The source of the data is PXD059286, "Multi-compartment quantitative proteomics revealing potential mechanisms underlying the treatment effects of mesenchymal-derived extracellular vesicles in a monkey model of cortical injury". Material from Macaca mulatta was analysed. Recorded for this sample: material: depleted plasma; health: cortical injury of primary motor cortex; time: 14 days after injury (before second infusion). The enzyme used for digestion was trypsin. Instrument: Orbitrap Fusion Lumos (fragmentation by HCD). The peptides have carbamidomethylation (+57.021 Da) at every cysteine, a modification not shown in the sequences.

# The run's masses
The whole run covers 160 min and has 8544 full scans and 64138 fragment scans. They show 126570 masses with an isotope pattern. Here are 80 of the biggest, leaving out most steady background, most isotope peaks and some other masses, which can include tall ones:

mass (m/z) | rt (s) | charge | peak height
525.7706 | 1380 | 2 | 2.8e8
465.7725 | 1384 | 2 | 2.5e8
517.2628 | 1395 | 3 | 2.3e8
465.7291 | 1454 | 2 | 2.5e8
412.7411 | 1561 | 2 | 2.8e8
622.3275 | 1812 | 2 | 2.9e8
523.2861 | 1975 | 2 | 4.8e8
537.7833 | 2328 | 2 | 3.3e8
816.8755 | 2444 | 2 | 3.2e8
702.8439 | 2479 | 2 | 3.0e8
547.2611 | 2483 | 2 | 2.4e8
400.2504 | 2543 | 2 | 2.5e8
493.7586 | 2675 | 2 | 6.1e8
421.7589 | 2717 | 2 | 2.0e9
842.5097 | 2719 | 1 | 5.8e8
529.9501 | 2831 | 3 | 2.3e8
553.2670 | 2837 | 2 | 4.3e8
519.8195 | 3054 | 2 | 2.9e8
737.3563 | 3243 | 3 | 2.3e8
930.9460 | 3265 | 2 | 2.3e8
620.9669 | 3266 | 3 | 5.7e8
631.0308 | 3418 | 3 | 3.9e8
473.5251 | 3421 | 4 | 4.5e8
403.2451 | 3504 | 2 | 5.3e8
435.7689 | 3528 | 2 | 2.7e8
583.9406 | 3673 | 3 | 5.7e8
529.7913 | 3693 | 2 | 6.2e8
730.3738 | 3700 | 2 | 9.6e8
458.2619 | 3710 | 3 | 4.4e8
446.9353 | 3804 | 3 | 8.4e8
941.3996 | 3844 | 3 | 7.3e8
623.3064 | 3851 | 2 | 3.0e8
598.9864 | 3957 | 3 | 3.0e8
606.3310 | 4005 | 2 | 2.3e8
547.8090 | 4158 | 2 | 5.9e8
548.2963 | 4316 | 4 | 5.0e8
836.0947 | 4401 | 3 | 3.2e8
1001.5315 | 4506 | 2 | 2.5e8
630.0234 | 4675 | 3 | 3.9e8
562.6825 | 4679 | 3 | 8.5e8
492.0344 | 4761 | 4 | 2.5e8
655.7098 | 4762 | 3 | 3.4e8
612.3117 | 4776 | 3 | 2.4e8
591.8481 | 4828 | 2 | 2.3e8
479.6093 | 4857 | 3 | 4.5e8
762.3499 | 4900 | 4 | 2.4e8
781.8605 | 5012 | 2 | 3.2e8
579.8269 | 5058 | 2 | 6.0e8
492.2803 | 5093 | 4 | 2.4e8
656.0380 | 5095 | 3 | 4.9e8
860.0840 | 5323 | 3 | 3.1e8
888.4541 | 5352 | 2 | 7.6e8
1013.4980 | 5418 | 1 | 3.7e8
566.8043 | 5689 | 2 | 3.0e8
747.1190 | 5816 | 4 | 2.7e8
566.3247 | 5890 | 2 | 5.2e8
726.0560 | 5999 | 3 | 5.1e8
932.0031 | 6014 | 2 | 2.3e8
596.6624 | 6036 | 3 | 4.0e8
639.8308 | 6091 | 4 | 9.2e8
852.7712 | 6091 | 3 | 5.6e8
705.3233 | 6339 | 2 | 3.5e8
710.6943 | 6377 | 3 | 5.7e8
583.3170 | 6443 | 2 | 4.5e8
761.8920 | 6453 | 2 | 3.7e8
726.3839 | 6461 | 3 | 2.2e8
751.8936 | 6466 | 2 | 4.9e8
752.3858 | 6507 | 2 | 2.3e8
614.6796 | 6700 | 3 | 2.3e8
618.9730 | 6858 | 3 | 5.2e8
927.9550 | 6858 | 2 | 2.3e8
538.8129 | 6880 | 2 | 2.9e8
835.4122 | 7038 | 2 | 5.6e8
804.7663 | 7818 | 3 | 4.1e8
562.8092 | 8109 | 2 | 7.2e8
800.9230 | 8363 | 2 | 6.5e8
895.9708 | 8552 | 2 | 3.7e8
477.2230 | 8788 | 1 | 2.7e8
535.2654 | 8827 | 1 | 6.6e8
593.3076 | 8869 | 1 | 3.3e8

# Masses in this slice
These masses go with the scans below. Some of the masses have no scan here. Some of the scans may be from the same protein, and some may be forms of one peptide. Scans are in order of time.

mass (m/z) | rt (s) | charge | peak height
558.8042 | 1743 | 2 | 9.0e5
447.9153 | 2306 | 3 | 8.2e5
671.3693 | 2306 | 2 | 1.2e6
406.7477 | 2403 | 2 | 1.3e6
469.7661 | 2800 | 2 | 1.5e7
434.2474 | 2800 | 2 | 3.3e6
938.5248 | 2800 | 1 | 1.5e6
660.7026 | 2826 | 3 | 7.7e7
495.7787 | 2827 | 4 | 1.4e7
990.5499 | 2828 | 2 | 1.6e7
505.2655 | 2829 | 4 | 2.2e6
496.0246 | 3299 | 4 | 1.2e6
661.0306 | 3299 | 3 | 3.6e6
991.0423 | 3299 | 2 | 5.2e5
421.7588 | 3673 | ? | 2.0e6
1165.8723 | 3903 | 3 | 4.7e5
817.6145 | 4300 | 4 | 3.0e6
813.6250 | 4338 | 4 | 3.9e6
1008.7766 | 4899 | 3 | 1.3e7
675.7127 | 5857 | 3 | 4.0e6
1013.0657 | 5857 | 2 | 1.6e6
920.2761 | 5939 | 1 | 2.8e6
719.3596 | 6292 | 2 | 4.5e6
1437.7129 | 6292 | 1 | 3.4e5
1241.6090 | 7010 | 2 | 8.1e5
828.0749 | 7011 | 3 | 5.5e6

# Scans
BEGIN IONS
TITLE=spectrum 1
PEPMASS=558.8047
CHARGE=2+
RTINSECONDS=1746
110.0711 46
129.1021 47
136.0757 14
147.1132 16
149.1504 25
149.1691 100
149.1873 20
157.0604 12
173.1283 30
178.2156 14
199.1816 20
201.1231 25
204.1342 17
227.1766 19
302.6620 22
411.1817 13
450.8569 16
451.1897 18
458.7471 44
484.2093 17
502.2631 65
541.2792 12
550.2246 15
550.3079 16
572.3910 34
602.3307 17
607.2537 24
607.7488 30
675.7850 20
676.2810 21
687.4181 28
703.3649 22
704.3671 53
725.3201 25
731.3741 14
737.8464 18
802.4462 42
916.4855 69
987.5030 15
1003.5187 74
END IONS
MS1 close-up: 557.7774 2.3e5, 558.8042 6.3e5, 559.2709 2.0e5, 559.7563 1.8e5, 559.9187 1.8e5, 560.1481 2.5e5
Top candidate: LSNDDLRVGK (prob. 99%)
Source protein: Angiotensinogen (AGT, G7MFR4)
Annotation:
129.1021  y1-H2O
147.1132  y1
173.1283  a2
201.1231  b2
204.1342  y2
458.7471  y8²⁺
502.2631  y9²⁺
572.3910  y5
687.4181  y6
802.4462  y7
916.4855  y8
1003.5187  y9

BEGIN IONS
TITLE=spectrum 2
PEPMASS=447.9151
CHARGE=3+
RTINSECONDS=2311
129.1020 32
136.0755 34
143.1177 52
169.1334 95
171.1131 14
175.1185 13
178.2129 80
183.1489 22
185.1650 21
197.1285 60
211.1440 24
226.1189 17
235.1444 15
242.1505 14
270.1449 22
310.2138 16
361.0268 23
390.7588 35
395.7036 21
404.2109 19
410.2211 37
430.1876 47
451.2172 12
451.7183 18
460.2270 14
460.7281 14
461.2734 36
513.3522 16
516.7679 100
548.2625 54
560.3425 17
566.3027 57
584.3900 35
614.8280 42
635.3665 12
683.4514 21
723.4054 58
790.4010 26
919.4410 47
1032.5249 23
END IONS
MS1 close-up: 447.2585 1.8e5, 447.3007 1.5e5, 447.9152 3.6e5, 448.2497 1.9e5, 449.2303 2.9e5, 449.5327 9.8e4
Top candidate: LPVIENKVCNR (prob. 99%)
Source protein: Plasminogen (PLG, P12545)
Annotation:
175.1185  y1
183.1489  a2
211.1440  b2
310.2138  b3
395.7036  y6²⁺
410.2211  y10³⁺
451.2172  y7-H2O²⁺
451.7183  y7-NH3²⁺
460.2270  y7²⁺
460.7281  y7²⁺ M+1
516.7679  y8²⁺
548.2625  y4
566.3027  y9²⁺
614.8280  y10²⁺
790.4010  y6
919.4410  y7
1032.5249  y8

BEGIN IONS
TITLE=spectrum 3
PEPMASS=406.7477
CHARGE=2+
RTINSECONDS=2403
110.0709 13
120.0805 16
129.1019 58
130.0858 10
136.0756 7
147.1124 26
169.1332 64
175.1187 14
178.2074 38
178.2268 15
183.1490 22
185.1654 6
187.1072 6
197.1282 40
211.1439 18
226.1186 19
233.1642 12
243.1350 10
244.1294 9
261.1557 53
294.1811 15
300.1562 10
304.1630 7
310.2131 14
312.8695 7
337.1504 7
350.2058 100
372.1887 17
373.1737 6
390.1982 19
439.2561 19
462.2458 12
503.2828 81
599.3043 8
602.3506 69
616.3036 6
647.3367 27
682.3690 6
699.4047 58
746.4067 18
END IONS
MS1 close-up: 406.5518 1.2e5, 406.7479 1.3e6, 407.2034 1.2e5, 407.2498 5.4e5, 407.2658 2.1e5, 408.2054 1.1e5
Relative to scan 2, this peptide measures about 529.24 Da lighter. Recurring here: that scan's b2 and b3. Shifted by that mass, divided by the ion's charge: scan 2's y6 to 261.1557 (y2 here), y7 to 390.1982 (y3 here), y8 to 503.2828 (y4 here), y10²⁺ to 350.2058 (y6²⁺ here).
Top candidate: LPVIENK (prob. 99%)
Source protein: Plasminogen (PLG, P12545)
Annotation:
129.1019  y1-H2O
130.0858  y1-NH3
147.1124  y1
169.1332  PV-CO internal
183.1490  a2
197.1282  PV internal
211.1439  b2
243.1350  IE internal
244.1294  y2-NH3
261.1557  y2
310.2131  b3
350.2058  y6²⁺
372.1887  y3-H2O
373.1737  y3-NH3
390.1982  y3
439.2561  PVIE internal
503.2828  y4
602.3506  y5
699.4047  y6

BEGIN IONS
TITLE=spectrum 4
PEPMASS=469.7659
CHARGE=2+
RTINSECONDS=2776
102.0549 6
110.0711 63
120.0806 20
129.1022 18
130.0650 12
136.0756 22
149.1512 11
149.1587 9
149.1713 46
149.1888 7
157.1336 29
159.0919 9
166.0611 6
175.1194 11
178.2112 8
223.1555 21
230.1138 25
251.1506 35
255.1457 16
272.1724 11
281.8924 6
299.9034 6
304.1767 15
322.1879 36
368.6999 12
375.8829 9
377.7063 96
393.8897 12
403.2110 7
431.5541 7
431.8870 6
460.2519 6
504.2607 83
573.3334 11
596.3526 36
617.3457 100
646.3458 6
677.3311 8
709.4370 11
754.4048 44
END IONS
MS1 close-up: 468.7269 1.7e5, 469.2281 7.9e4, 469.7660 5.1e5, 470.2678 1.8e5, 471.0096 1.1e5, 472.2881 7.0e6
Top candidate: AIHLTMPR (prob. 99%)
Source protein: Angiotensinogen (AGT, G7MFR4)
Annotation:
110.0711  imm. H
157.1336  a2
175.1194  y1
223.1555  IH-CO internal
251.1506  IH internal
255.1457  y2-NH3
272.1724  y2
304.1767  b3-H2O
322.1879  b3
368.6999  y6-H2O²⁺
377.7063  y6²⁺
403.2110  y3
504.2607  y4
617.3457  y5
754.4048  y6

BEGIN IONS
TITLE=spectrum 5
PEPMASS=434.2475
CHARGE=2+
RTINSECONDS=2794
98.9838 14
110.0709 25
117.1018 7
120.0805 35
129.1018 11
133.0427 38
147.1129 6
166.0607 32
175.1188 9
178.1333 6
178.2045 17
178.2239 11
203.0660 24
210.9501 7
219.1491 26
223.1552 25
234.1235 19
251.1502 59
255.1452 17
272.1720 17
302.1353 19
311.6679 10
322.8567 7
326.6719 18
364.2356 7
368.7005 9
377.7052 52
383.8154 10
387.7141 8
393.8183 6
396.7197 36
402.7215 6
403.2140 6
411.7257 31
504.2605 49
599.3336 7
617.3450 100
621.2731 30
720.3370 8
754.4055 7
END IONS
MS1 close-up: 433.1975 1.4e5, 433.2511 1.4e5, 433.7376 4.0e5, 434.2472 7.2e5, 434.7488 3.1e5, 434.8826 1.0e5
Against scan 4, the neutral mass is about 71.04 Da lighter. The two peak together, so the shorter may have broken off the longer in the ion source. Recurring here: scan 4's y1, y2, y3, y4, y5, y6 and y6²⁺. Shifted by that mass: that scan's b3 to 251.1502 (b2 here).
Top candidate: IHLTMPR (prob. 99%)
Source protein: Angiotensinogen (AGT, G7MFR4)
Annotation:
110.0709  imm. H
175.1188  y1
223.1552  a2
251.1502  b2
255.1452  y2-NH3
272.1720  y2
364.2356  b3
368.7005  y6-H2O²⁺
377.7052  y6²⁺
403.2140  y3
504.2605  y4
599.3336  y5-H2O
617.3450  y5
754.4055  y6

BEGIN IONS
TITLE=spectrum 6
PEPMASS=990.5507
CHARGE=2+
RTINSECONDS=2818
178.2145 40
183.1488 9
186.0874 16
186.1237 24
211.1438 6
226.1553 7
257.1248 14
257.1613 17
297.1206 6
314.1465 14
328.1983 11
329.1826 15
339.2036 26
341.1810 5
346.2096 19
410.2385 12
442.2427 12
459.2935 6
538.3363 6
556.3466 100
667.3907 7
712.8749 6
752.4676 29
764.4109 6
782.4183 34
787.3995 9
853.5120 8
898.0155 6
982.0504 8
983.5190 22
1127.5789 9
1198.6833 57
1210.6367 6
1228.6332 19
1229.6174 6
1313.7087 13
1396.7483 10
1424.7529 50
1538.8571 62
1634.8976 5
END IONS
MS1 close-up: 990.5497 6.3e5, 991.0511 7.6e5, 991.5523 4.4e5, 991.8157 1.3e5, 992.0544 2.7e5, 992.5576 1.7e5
Top candidate: ANAGKPKDPTFTPVPIQAK (prob. 99%)
Source protein: Angiotensinogen (AGT, G7MFR4)
Annotation:
183.1488  PI-CO internal
186.0874  b2
186.1237  GK internal
211.1438  PI internal
226.1553  KP internal
257.1248  b3
257.1613  AGK internal
297.1206  b4-NH3
314.1465  b4
328.1983  y3-H2O
329.1826  y3-NH3
339.2036  PIQ internal
341.1810  PKD internal
346.2096  y3
410.2385  PIQA internal
442.2427  b5
459.2935  y4
556.3466  y5
667.3907  b7
712.8749  b14²⁺
752.4676  y7
764.4109  b8-H2O
782.4183  b8
853.5120  y8
898.0155  y17²⁺
1127.5789  b11
1198.6833  y11
1210.6367  b12-H2O
1228.6332  b12
1313.7087  y12
1424.7529  b14
1538.8571  y14
1634.8976  b16

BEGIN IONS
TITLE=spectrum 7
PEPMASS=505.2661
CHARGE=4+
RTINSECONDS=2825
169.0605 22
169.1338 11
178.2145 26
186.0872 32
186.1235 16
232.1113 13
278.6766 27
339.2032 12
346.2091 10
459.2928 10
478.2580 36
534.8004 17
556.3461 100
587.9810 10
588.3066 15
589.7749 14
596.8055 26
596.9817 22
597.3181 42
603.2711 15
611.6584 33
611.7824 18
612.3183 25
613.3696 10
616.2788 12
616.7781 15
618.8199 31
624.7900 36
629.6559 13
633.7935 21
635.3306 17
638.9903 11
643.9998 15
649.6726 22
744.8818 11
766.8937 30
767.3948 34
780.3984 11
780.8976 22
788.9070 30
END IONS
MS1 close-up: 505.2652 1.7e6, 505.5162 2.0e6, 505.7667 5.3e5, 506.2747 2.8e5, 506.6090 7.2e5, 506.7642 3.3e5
Top candidate: ANAGKPKDPTFTPVPIQAK with a calcium ion in place of two protons (+37.947 Da) (unlocalised) (prob. 40%); none of these (prob. 60%)
Source protein: Angiotensinogen (AGT, G7MFR4), if the peptide is right
Annotation:
169.0605  b2-NH3
186.0872  b2
186.1235  GK internal
278.6766  y5²⁺
339.2032  PIQ internal
346.2091  y3
459.2928  y4
556.3461  y5
587.9810  y16³⁺
611.6584  y17³⁺
624.7900  b12-H2O²⁺
633.7935  b12²⁺
649.6726  y18³⁺
780.3984  y14-NH3²⁺
788.9070  y14²⁺

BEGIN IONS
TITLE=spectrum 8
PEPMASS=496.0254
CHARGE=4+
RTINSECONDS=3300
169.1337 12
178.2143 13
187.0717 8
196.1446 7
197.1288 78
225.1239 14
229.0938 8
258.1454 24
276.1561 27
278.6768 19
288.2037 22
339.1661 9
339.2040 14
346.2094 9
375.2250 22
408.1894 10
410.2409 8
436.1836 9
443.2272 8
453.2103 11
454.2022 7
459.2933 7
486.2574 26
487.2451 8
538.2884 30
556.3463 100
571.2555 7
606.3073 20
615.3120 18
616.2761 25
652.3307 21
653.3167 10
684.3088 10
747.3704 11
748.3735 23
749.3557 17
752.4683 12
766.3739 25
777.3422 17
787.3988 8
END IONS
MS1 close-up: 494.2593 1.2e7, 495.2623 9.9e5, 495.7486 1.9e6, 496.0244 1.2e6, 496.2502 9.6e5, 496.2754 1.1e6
Compared with scan 6, this peptide measures about 0.99 Da heavier. Recurring here: scan 6's y3, y4, y5 and y7. Moved by the same mass: that scan's b2 to 187.0717, b5 to 443.2272.
Top candidate: AN[Deamidated]AGKPKDPTFTPVPIQAK (prob. 90%)
Source protein: Angiotensinogen (AGT, G7MFR4)
Annotation:
187.0717  b2
278.6768  y5²⁺
339.2040  PIQ internal
346.2094  y3
410.2409  PIQA internal
443.2272  b5
459.2933  y4
556.3463  y5
606.3073  b12-H2O²⁺
615.3120  b12²⁺
752.4683  y7
766.3739  b8-NH3

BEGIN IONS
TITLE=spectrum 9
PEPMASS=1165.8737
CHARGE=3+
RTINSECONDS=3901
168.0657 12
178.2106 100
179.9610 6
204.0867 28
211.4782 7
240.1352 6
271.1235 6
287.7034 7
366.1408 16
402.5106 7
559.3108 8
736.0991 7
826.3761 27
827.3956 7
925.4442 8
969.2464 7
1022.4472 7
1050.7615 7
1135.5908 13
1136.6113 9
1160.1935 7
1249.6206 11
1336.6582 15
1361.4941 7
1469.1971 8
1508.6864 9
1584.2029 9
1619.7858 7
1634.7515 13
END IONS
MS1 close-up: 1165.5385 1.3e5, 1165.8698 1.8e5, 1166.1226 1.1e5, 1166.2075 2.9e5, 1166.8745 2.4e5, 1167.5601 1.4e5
Top candidate: VKTTELCAGHLAGGTDSCQGDSGGPLVCFEKDK picked at isotope +1 (prob. 90%)
Source protein: Plasminogen (PLG, P12545)
Annotation:
559.3108  b5
826.3761  y6
925.4442  y7
1022.4472  b20²⁺
1135.5908  y9
1249.6206  y11
1336.6582  y12
1508.6864  y14

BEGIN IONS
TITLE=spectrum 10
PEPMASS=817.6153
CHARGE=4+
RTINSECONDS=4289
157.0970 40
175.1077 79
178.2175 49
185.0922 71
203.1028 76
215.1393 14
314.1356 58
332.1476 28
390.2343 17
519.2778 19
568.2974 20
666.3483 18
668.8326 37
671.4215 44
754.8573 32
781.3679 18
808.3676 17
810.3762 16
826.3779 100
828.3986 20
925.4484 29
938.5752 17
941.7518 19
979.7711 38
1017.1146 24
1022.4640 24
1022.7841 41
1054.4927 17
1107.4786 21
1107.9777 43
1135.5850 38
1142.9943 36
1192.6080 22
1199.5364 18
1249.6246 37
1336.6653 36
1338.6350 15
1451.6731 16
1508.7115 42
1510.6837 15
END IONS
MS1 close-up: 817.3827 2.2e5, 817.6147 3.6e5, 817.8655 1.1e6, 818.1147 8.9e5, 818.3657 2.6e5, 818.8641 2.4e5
Top candidate: TTELCAGHLAGGTDSCQGDSGGPLVCFEKDK (prob. 99%)
Source protein: Plasminogen (PLG, P12545)
Annotation:
175.1077  a2
185.0922  b2-H2O
203.1028  b2
314.1356  b3-H2O
332.1476  b3
390.2343  y3
519.2778  y4
568.2974  y9²⁺
666.3483  y5
668.8326  y12²⁺
754.8573  y14²⁺
808.3676  y6-H2O
810.3762  y15-NH3²⁺
826.3779  y6
925.4484  y7
941.7518  y27³⁺
1022.4640  y29³⁺
1054.4927  b10
1107.4786  y21²⁺
1107.9777  y21²⁺ M+1
1135.5850  y9
1142.9943  y22²⁺
1192.6080  y10
1199.5364  y23²⁺
1249.6246  y11
1336.6653  y12
1451.6731  y13
1508.7115  y14

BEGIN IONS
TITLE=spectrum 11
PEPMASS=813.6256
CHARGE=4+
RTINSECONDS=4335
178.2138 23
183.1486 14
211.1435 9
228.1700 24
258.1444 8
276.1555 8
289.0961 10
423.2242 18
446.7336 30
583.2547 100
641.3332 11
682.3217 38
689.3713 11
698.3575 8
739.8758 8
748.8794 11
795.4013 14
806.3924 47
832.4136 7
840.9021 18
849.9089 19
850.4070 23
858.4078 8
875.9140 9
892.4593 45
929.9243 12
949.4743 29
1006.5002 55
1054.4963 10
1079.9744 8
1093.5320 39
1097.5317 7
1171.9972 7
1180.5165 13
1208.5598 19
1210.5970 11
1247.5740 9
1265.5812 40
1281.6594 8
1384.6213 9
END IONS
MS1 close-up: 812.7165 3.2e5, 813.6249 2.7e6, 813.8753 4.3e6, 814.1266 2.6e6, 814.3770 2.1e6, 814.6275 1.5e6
Top candidate: VKTTELCAGHLAGGTDSCQGDSGGPLVCFEK (prob. 99%)
Source protein: Plasminogen (PLG, P12545)
Annotation:
211.1435  b2-NH3
228.1700  b2
258.1444  y2-H2O
276.1555  y2
289.0961  CQ internal
423.2242  y3
446.7336  y7²⁺
583.2547  y4
641.3332  b12²⁺
682.3217  y5
698.3575  b14²⁺
739.8758  b15-H2O²⁺
748.8794  b15²⁺
795.4013  y6
806.3924  b16²⁺
840.9021  b17-H2O²⁺
849.9089  b17²⁺
850.4070  b17²⁺ M+1
892.4593  y7
929.9243  b18²⁺
949.4743  y8
1006.5002  y9
1079.9744  b21²⁺
1093.5320  y10
1097.5317  b10
1171.9972  b24-NH3²⁺
1180.5165  b24²⁺
1208.5598  y11
1247.5740  y12-H2O
1265.5812  y12
1281.6594  b12

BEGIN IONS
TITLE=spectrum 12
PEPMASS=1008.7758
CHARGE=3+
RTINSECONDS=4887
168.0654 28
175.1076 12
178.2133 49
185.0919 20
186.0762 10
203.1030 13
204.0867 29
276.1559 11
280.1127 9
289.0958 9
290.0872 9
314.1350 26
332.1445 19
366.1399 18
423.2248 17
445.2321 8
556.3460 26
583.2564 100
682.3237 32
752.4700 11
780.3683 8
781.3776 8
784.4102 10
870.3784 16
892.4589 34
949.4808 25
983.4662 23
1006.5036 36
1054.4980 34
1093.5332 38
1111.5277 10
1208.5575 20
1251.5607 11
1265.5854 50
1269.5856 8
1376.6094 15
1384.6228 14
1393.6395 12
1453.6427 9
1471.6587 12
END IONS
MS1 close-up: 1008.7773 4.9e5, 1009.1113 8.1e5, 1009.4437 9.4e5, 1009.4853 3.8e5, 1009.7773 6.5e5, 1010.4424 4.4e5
Against scan 11, the neutral mass is about 227.17 Da lighter. Recurring here: scan 11's y4, y5, y7, y8, y9, y10, y11 and y12. Shifted by that mass: that scan's b10 to 870.3784 (b8 here), b12 to 1054.4980 (b10 here).
Top candidate: TTELCAGHLAGGTDSCQGDSGGPLVCFEK (prob. 99%)
Source protein: Plasminogen (PLG, P12545)
Annotation:
175.1076  a2
185.0919  b2-H2O
203.1030  b2
276.1559  y2
289.0958  CQ internal
314.1350  b3-H2O
332.1445  b3
423.2248  y3
445.2321  b4
583.2564  y4
682.3237  y5
870.3784  b8
892.4589  y7
949.4808  y8
983.4662  b9
1006.5036  y9
1054.4980  b10
1093.5332  y10
1111.5277  b11
1208.5575  y11
1265.5854  y12
1269.5856  b13
1376.6094  y13-NH3
1384.6228  b14
1393.6395  y13
1453.6427  b15-H2O
1471.6587  b15

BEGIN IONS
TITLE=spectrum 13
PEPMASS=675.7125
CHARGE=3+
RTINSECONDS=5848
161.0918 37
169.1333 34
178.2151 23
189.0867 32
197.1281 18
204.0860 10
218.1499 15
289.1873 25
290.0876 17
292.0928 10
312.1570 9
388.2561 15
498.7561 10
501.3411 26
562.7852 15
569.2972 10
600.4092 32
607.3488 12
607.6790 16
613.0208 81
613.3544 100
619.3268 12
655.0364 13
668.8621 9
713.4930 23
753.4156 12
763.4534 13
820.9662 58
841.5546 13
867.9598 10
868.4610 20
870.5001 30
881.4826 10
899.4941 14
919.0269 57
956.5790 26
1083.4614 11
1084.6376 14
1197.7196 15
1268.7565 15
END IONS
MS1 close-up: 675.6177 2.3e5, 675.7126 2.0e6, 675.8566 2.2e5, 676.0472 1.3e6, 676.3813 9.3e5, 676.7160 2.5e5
Top candidate: TSPVDEKALQDQLVLVAAK (prob. 99%)
Source protein: Angiotensinogen (AGT, G7MFR4)
Annotation:
161.0918  a2
169.1333  PV-CO internal
189.0867  b2
197.1281  PV internal
218.1499  y2
289.1873  y3
312.1570  PVD internal
388.2561  y4
501.3411  y5
569.2972  PVDEK internal
600.4092  y6
613.0208  y17³⁺
613.3544  y17³⁺ M+1
713.4930  y7
763.4534  y14²⁺
820.9662  y15²⁺
841.5546  y8
870.5001  y16²⁺
919.0269  y17²⁺
956.5790  y9
1084.6376  y10
1197.7196  y11
1268.7565  y12

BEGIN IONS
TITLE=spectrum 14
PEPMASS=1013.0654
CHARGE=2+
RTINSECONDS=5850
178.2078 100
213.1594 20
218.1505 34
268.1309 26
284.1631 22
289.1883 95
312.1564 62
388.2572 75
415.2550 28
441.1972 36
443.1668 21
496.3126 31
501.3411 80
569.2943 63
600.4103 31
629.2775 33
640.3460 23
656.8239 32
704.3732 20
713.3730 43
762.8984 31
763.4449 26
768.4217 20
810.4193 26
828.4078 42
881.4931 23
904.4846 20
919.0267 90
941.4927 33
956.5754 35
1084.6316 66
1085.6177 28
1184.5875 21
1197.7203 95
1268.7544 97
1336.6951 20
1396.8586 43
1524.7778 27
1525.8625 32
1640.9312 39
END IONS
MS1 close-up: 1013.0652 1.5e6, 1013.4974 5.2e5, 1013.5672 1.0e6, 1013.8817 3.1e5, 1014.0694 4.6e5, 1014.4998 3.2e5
The same neutral mass as scan 13, at another charge and at about the same time. The peaks in common include scan 13's y5, y6, y9, y10, y11, y12, y14²⁺ and y17²⁺.
Top candidate: TSPVDEKALQDQLVLVAAK (prob. 99%)
Source protein: Angiotensinogen (AGT, G7MFR4)
Annotation:
213.1594  LV internal
218.1505  y2
268.1309  b3-H2O
284.1631  SPV internal
289.1883  y3
312.1564  PVD internal
388.2572  y4
441.1972  PVDE internal
501.3411  y5
569.2943  PVDEK internal
600.4103  y6
629.2775  b6
656.8239  b12²⁺
704.3732  b13-H2O²⁺
713.3730  b13²⁺
762.8984  b14²⁺
763.4449  y14²⁺
828.4078  b8
904.4846  b17²⁺
919.0267  y17²⁺
941.4927  b9
956.5754  y9
1084.6316  y10
1184.5875  b11
1197.7203  y11
1268.7544  y12
1396.8586  y13
1524.7778  b14
1640.9312  y15

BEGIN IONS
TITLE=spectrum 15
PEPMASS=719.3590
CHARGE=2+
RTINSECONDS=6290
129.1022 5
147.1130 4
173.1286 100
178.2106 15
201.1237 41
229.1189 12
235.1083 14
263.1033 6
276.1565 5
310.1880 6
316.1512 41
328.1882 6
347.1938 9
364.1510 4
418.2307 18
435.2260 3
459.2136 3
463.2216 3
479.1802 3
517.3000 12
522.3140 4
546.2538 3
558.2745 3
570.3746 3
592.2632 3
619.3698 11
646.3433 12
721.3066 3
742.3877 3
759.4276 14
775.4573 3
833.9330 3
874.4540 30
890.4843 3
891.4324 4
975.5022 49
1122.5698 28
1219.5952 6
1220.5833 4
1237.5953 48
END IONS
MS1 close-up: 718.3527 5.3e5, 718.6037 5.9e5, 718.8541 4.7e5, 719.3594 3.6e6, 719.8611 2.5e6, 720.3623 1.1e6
Top candidate: SLDFTDLEVAAEK (prob. 99%)
Source protein: Angiotensinogen (AGT, G7MFR4)
Annotation:
129.1022  y1-H2O
147.1130  y1
173.1286  a2
201.1237  b2
229.1189  LD internal
235.1083  DF-CO internal
263.1033  DF internal
276.1565  y2
316.1512  b3
347.1938  y3
364.1510  DFT internal
418.2307  y4
435.2260  a4
459.2136  TDLE internal
463.2216  b4
479.1802  DFTD internal
517.3000  y5
546.2538  b5-H2O
646.3433  y6
759.4276  y7
874.4540  y8
975.5022  y9
1122.5698  y10
1219.5952  y11-H2O
1237.5953  y11

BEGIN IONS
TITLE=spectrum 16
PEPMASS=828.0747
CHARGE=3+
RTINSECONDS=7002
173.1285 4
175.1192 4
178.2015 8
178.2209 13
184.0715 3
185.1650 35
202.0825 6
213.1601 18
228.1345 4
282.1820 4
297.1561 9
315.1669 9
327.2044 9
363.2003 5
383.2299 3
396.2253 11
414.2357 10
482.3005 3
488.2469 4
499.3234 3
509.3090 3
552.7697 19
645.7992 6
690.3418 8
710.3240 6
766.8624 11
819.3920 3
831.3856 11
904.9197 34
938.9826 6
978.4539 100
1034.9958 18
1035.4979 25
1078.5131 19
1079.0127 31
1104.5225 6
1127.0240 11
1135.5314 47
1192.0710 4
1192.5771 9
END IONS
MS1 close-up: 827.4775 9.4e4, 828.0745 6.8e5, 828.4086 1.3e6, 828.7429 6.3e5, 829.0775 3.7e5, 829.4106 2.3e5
Top candidate: VLNSIFFELEADEREPTESTR (prob. 99%)
Source protein: Angiotensinogen (AGT, G7MFR4)
Annotation:
175.1192  y1
184.0715  NS-H2O internal
185.1650  a2
202.0825  NS internal
213.1601  b2
228.1345  LN internal
297.1561  LNS-H2O internal
315.1669  LNS internal
327.2044  b3
363.2003  y3
396.2253  b4-H2O
414.2357  b4
488.2469  y8²⁺
509.3090  b5-H2O
552.7697  y9²⁺
645.7992  y11²⁺
690.3418  y6
710.3240  y12²⁺
766.8624  y13²⁺
819.3920  y7
831.3856  y14²⁺
904.9197  y15²⁺
978.4539  y16²⁺
1034.9958  y17²⁺
1035.4979  y17²⁺ M+1
1078.5131  y18²⁺
1079.0127  y18²⁺ M+1
1104.5225  y9
1127.0240  y19-NH3²⁺
1135.5314  y19²⁺
1192.0710  y20²⁺
1192.5771  y20²⁺ M+1

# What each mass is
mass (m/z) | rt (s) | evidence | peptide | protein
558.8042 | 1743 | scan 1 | LSNDDLRVGK | AGT
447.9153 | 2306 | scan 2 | LPVIENKVCNR | PLG
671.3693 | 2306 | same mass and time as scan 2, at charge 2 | LPVIENKVCNR | PLG
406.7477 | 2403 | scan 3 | LPVIENK | PLG
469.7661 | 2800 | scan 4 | AIHLTMPR | AGT
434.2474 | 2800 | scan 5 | IHLTMPR | AGT
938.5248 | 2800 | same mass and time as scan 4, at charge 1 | AIHLTMPR | AGT
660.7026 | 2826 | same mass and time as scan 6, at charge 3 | ANAGKPKDPTFTPVPIQAK | AGT
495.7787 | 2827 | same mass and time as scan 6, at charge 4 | ANAGKPKDPTFTPVPIQAK | AGT
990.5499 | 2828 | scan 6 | ANAGKPKDPTFTPVPIQAK | AGT
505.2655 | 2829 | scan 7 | ANAGKPKDPTFTPVPIQAK plus a calcium ion in place of two protons (+37.947 Da), site not determined (only a guess) | AGT, if the peptide is right
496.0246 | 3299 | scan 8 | AN[Deamidated]AGKPKDPTFTPVPIQAK | AGT
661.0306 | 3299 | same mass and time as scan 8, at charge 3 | AN[Deamidated]AGKPKDPTFTPVPIQAK | AGT
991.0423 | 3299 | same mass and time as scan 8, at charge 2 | AN[Deamidated]AGKPKDPTFTPVPIQAK | AGT
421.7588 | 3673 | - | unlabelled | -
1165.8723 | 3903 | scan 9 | VKTTELCAGHLAGGTDSCQGDSGGPLVCFEKDK picked at isotope +1 | PLG
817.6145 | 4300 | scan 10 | TTELCAGHLAGGTDSCQGDSGGPLVCFEKDK | PLG
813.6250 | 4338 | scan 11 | VKTTELCAGHLAGGTDSCQGDSGGPLVCFEK | PLG
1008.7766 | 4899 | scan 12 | TTELCAGHLAGGTDSCQGDSGGPLVCFEK | PLG
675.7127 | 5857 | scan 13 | TSPVDEKALQDQLVLVAAK | AGT
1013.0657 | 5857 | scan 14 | TSPVDEKALQDQLVLVAAK | AGT
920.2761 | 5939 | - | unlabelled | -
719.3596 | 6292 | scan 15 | SLDFTDLEVAAEK | AGT
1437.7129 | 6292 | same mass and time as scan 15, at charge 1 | SLDFTDLEVAAEK | AGT
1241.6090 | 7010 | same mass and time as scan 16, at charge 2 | VLNSIFFELEADEREPTESTR | AGT
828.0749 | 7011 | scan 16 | VLNSIFFELEADEREPTESTR | AGT

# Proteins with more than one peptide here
- Scans 1, 4, 5, 6, 8, 13, 14, 15 and 16: 7 peptides of Angiotensinogen (AGT, G7MFR4). These scans cover residues 57-94, 238-250, 376-383 and 414-444 of its 485 residues. Scan 7 may belong here too.
- Scans 2, 3, 9, 10, 11 and 12: 6 peptides of Plasminogen (PLG, P12545). These scans cover residues 721-731 and 739-771 of its 810 residues.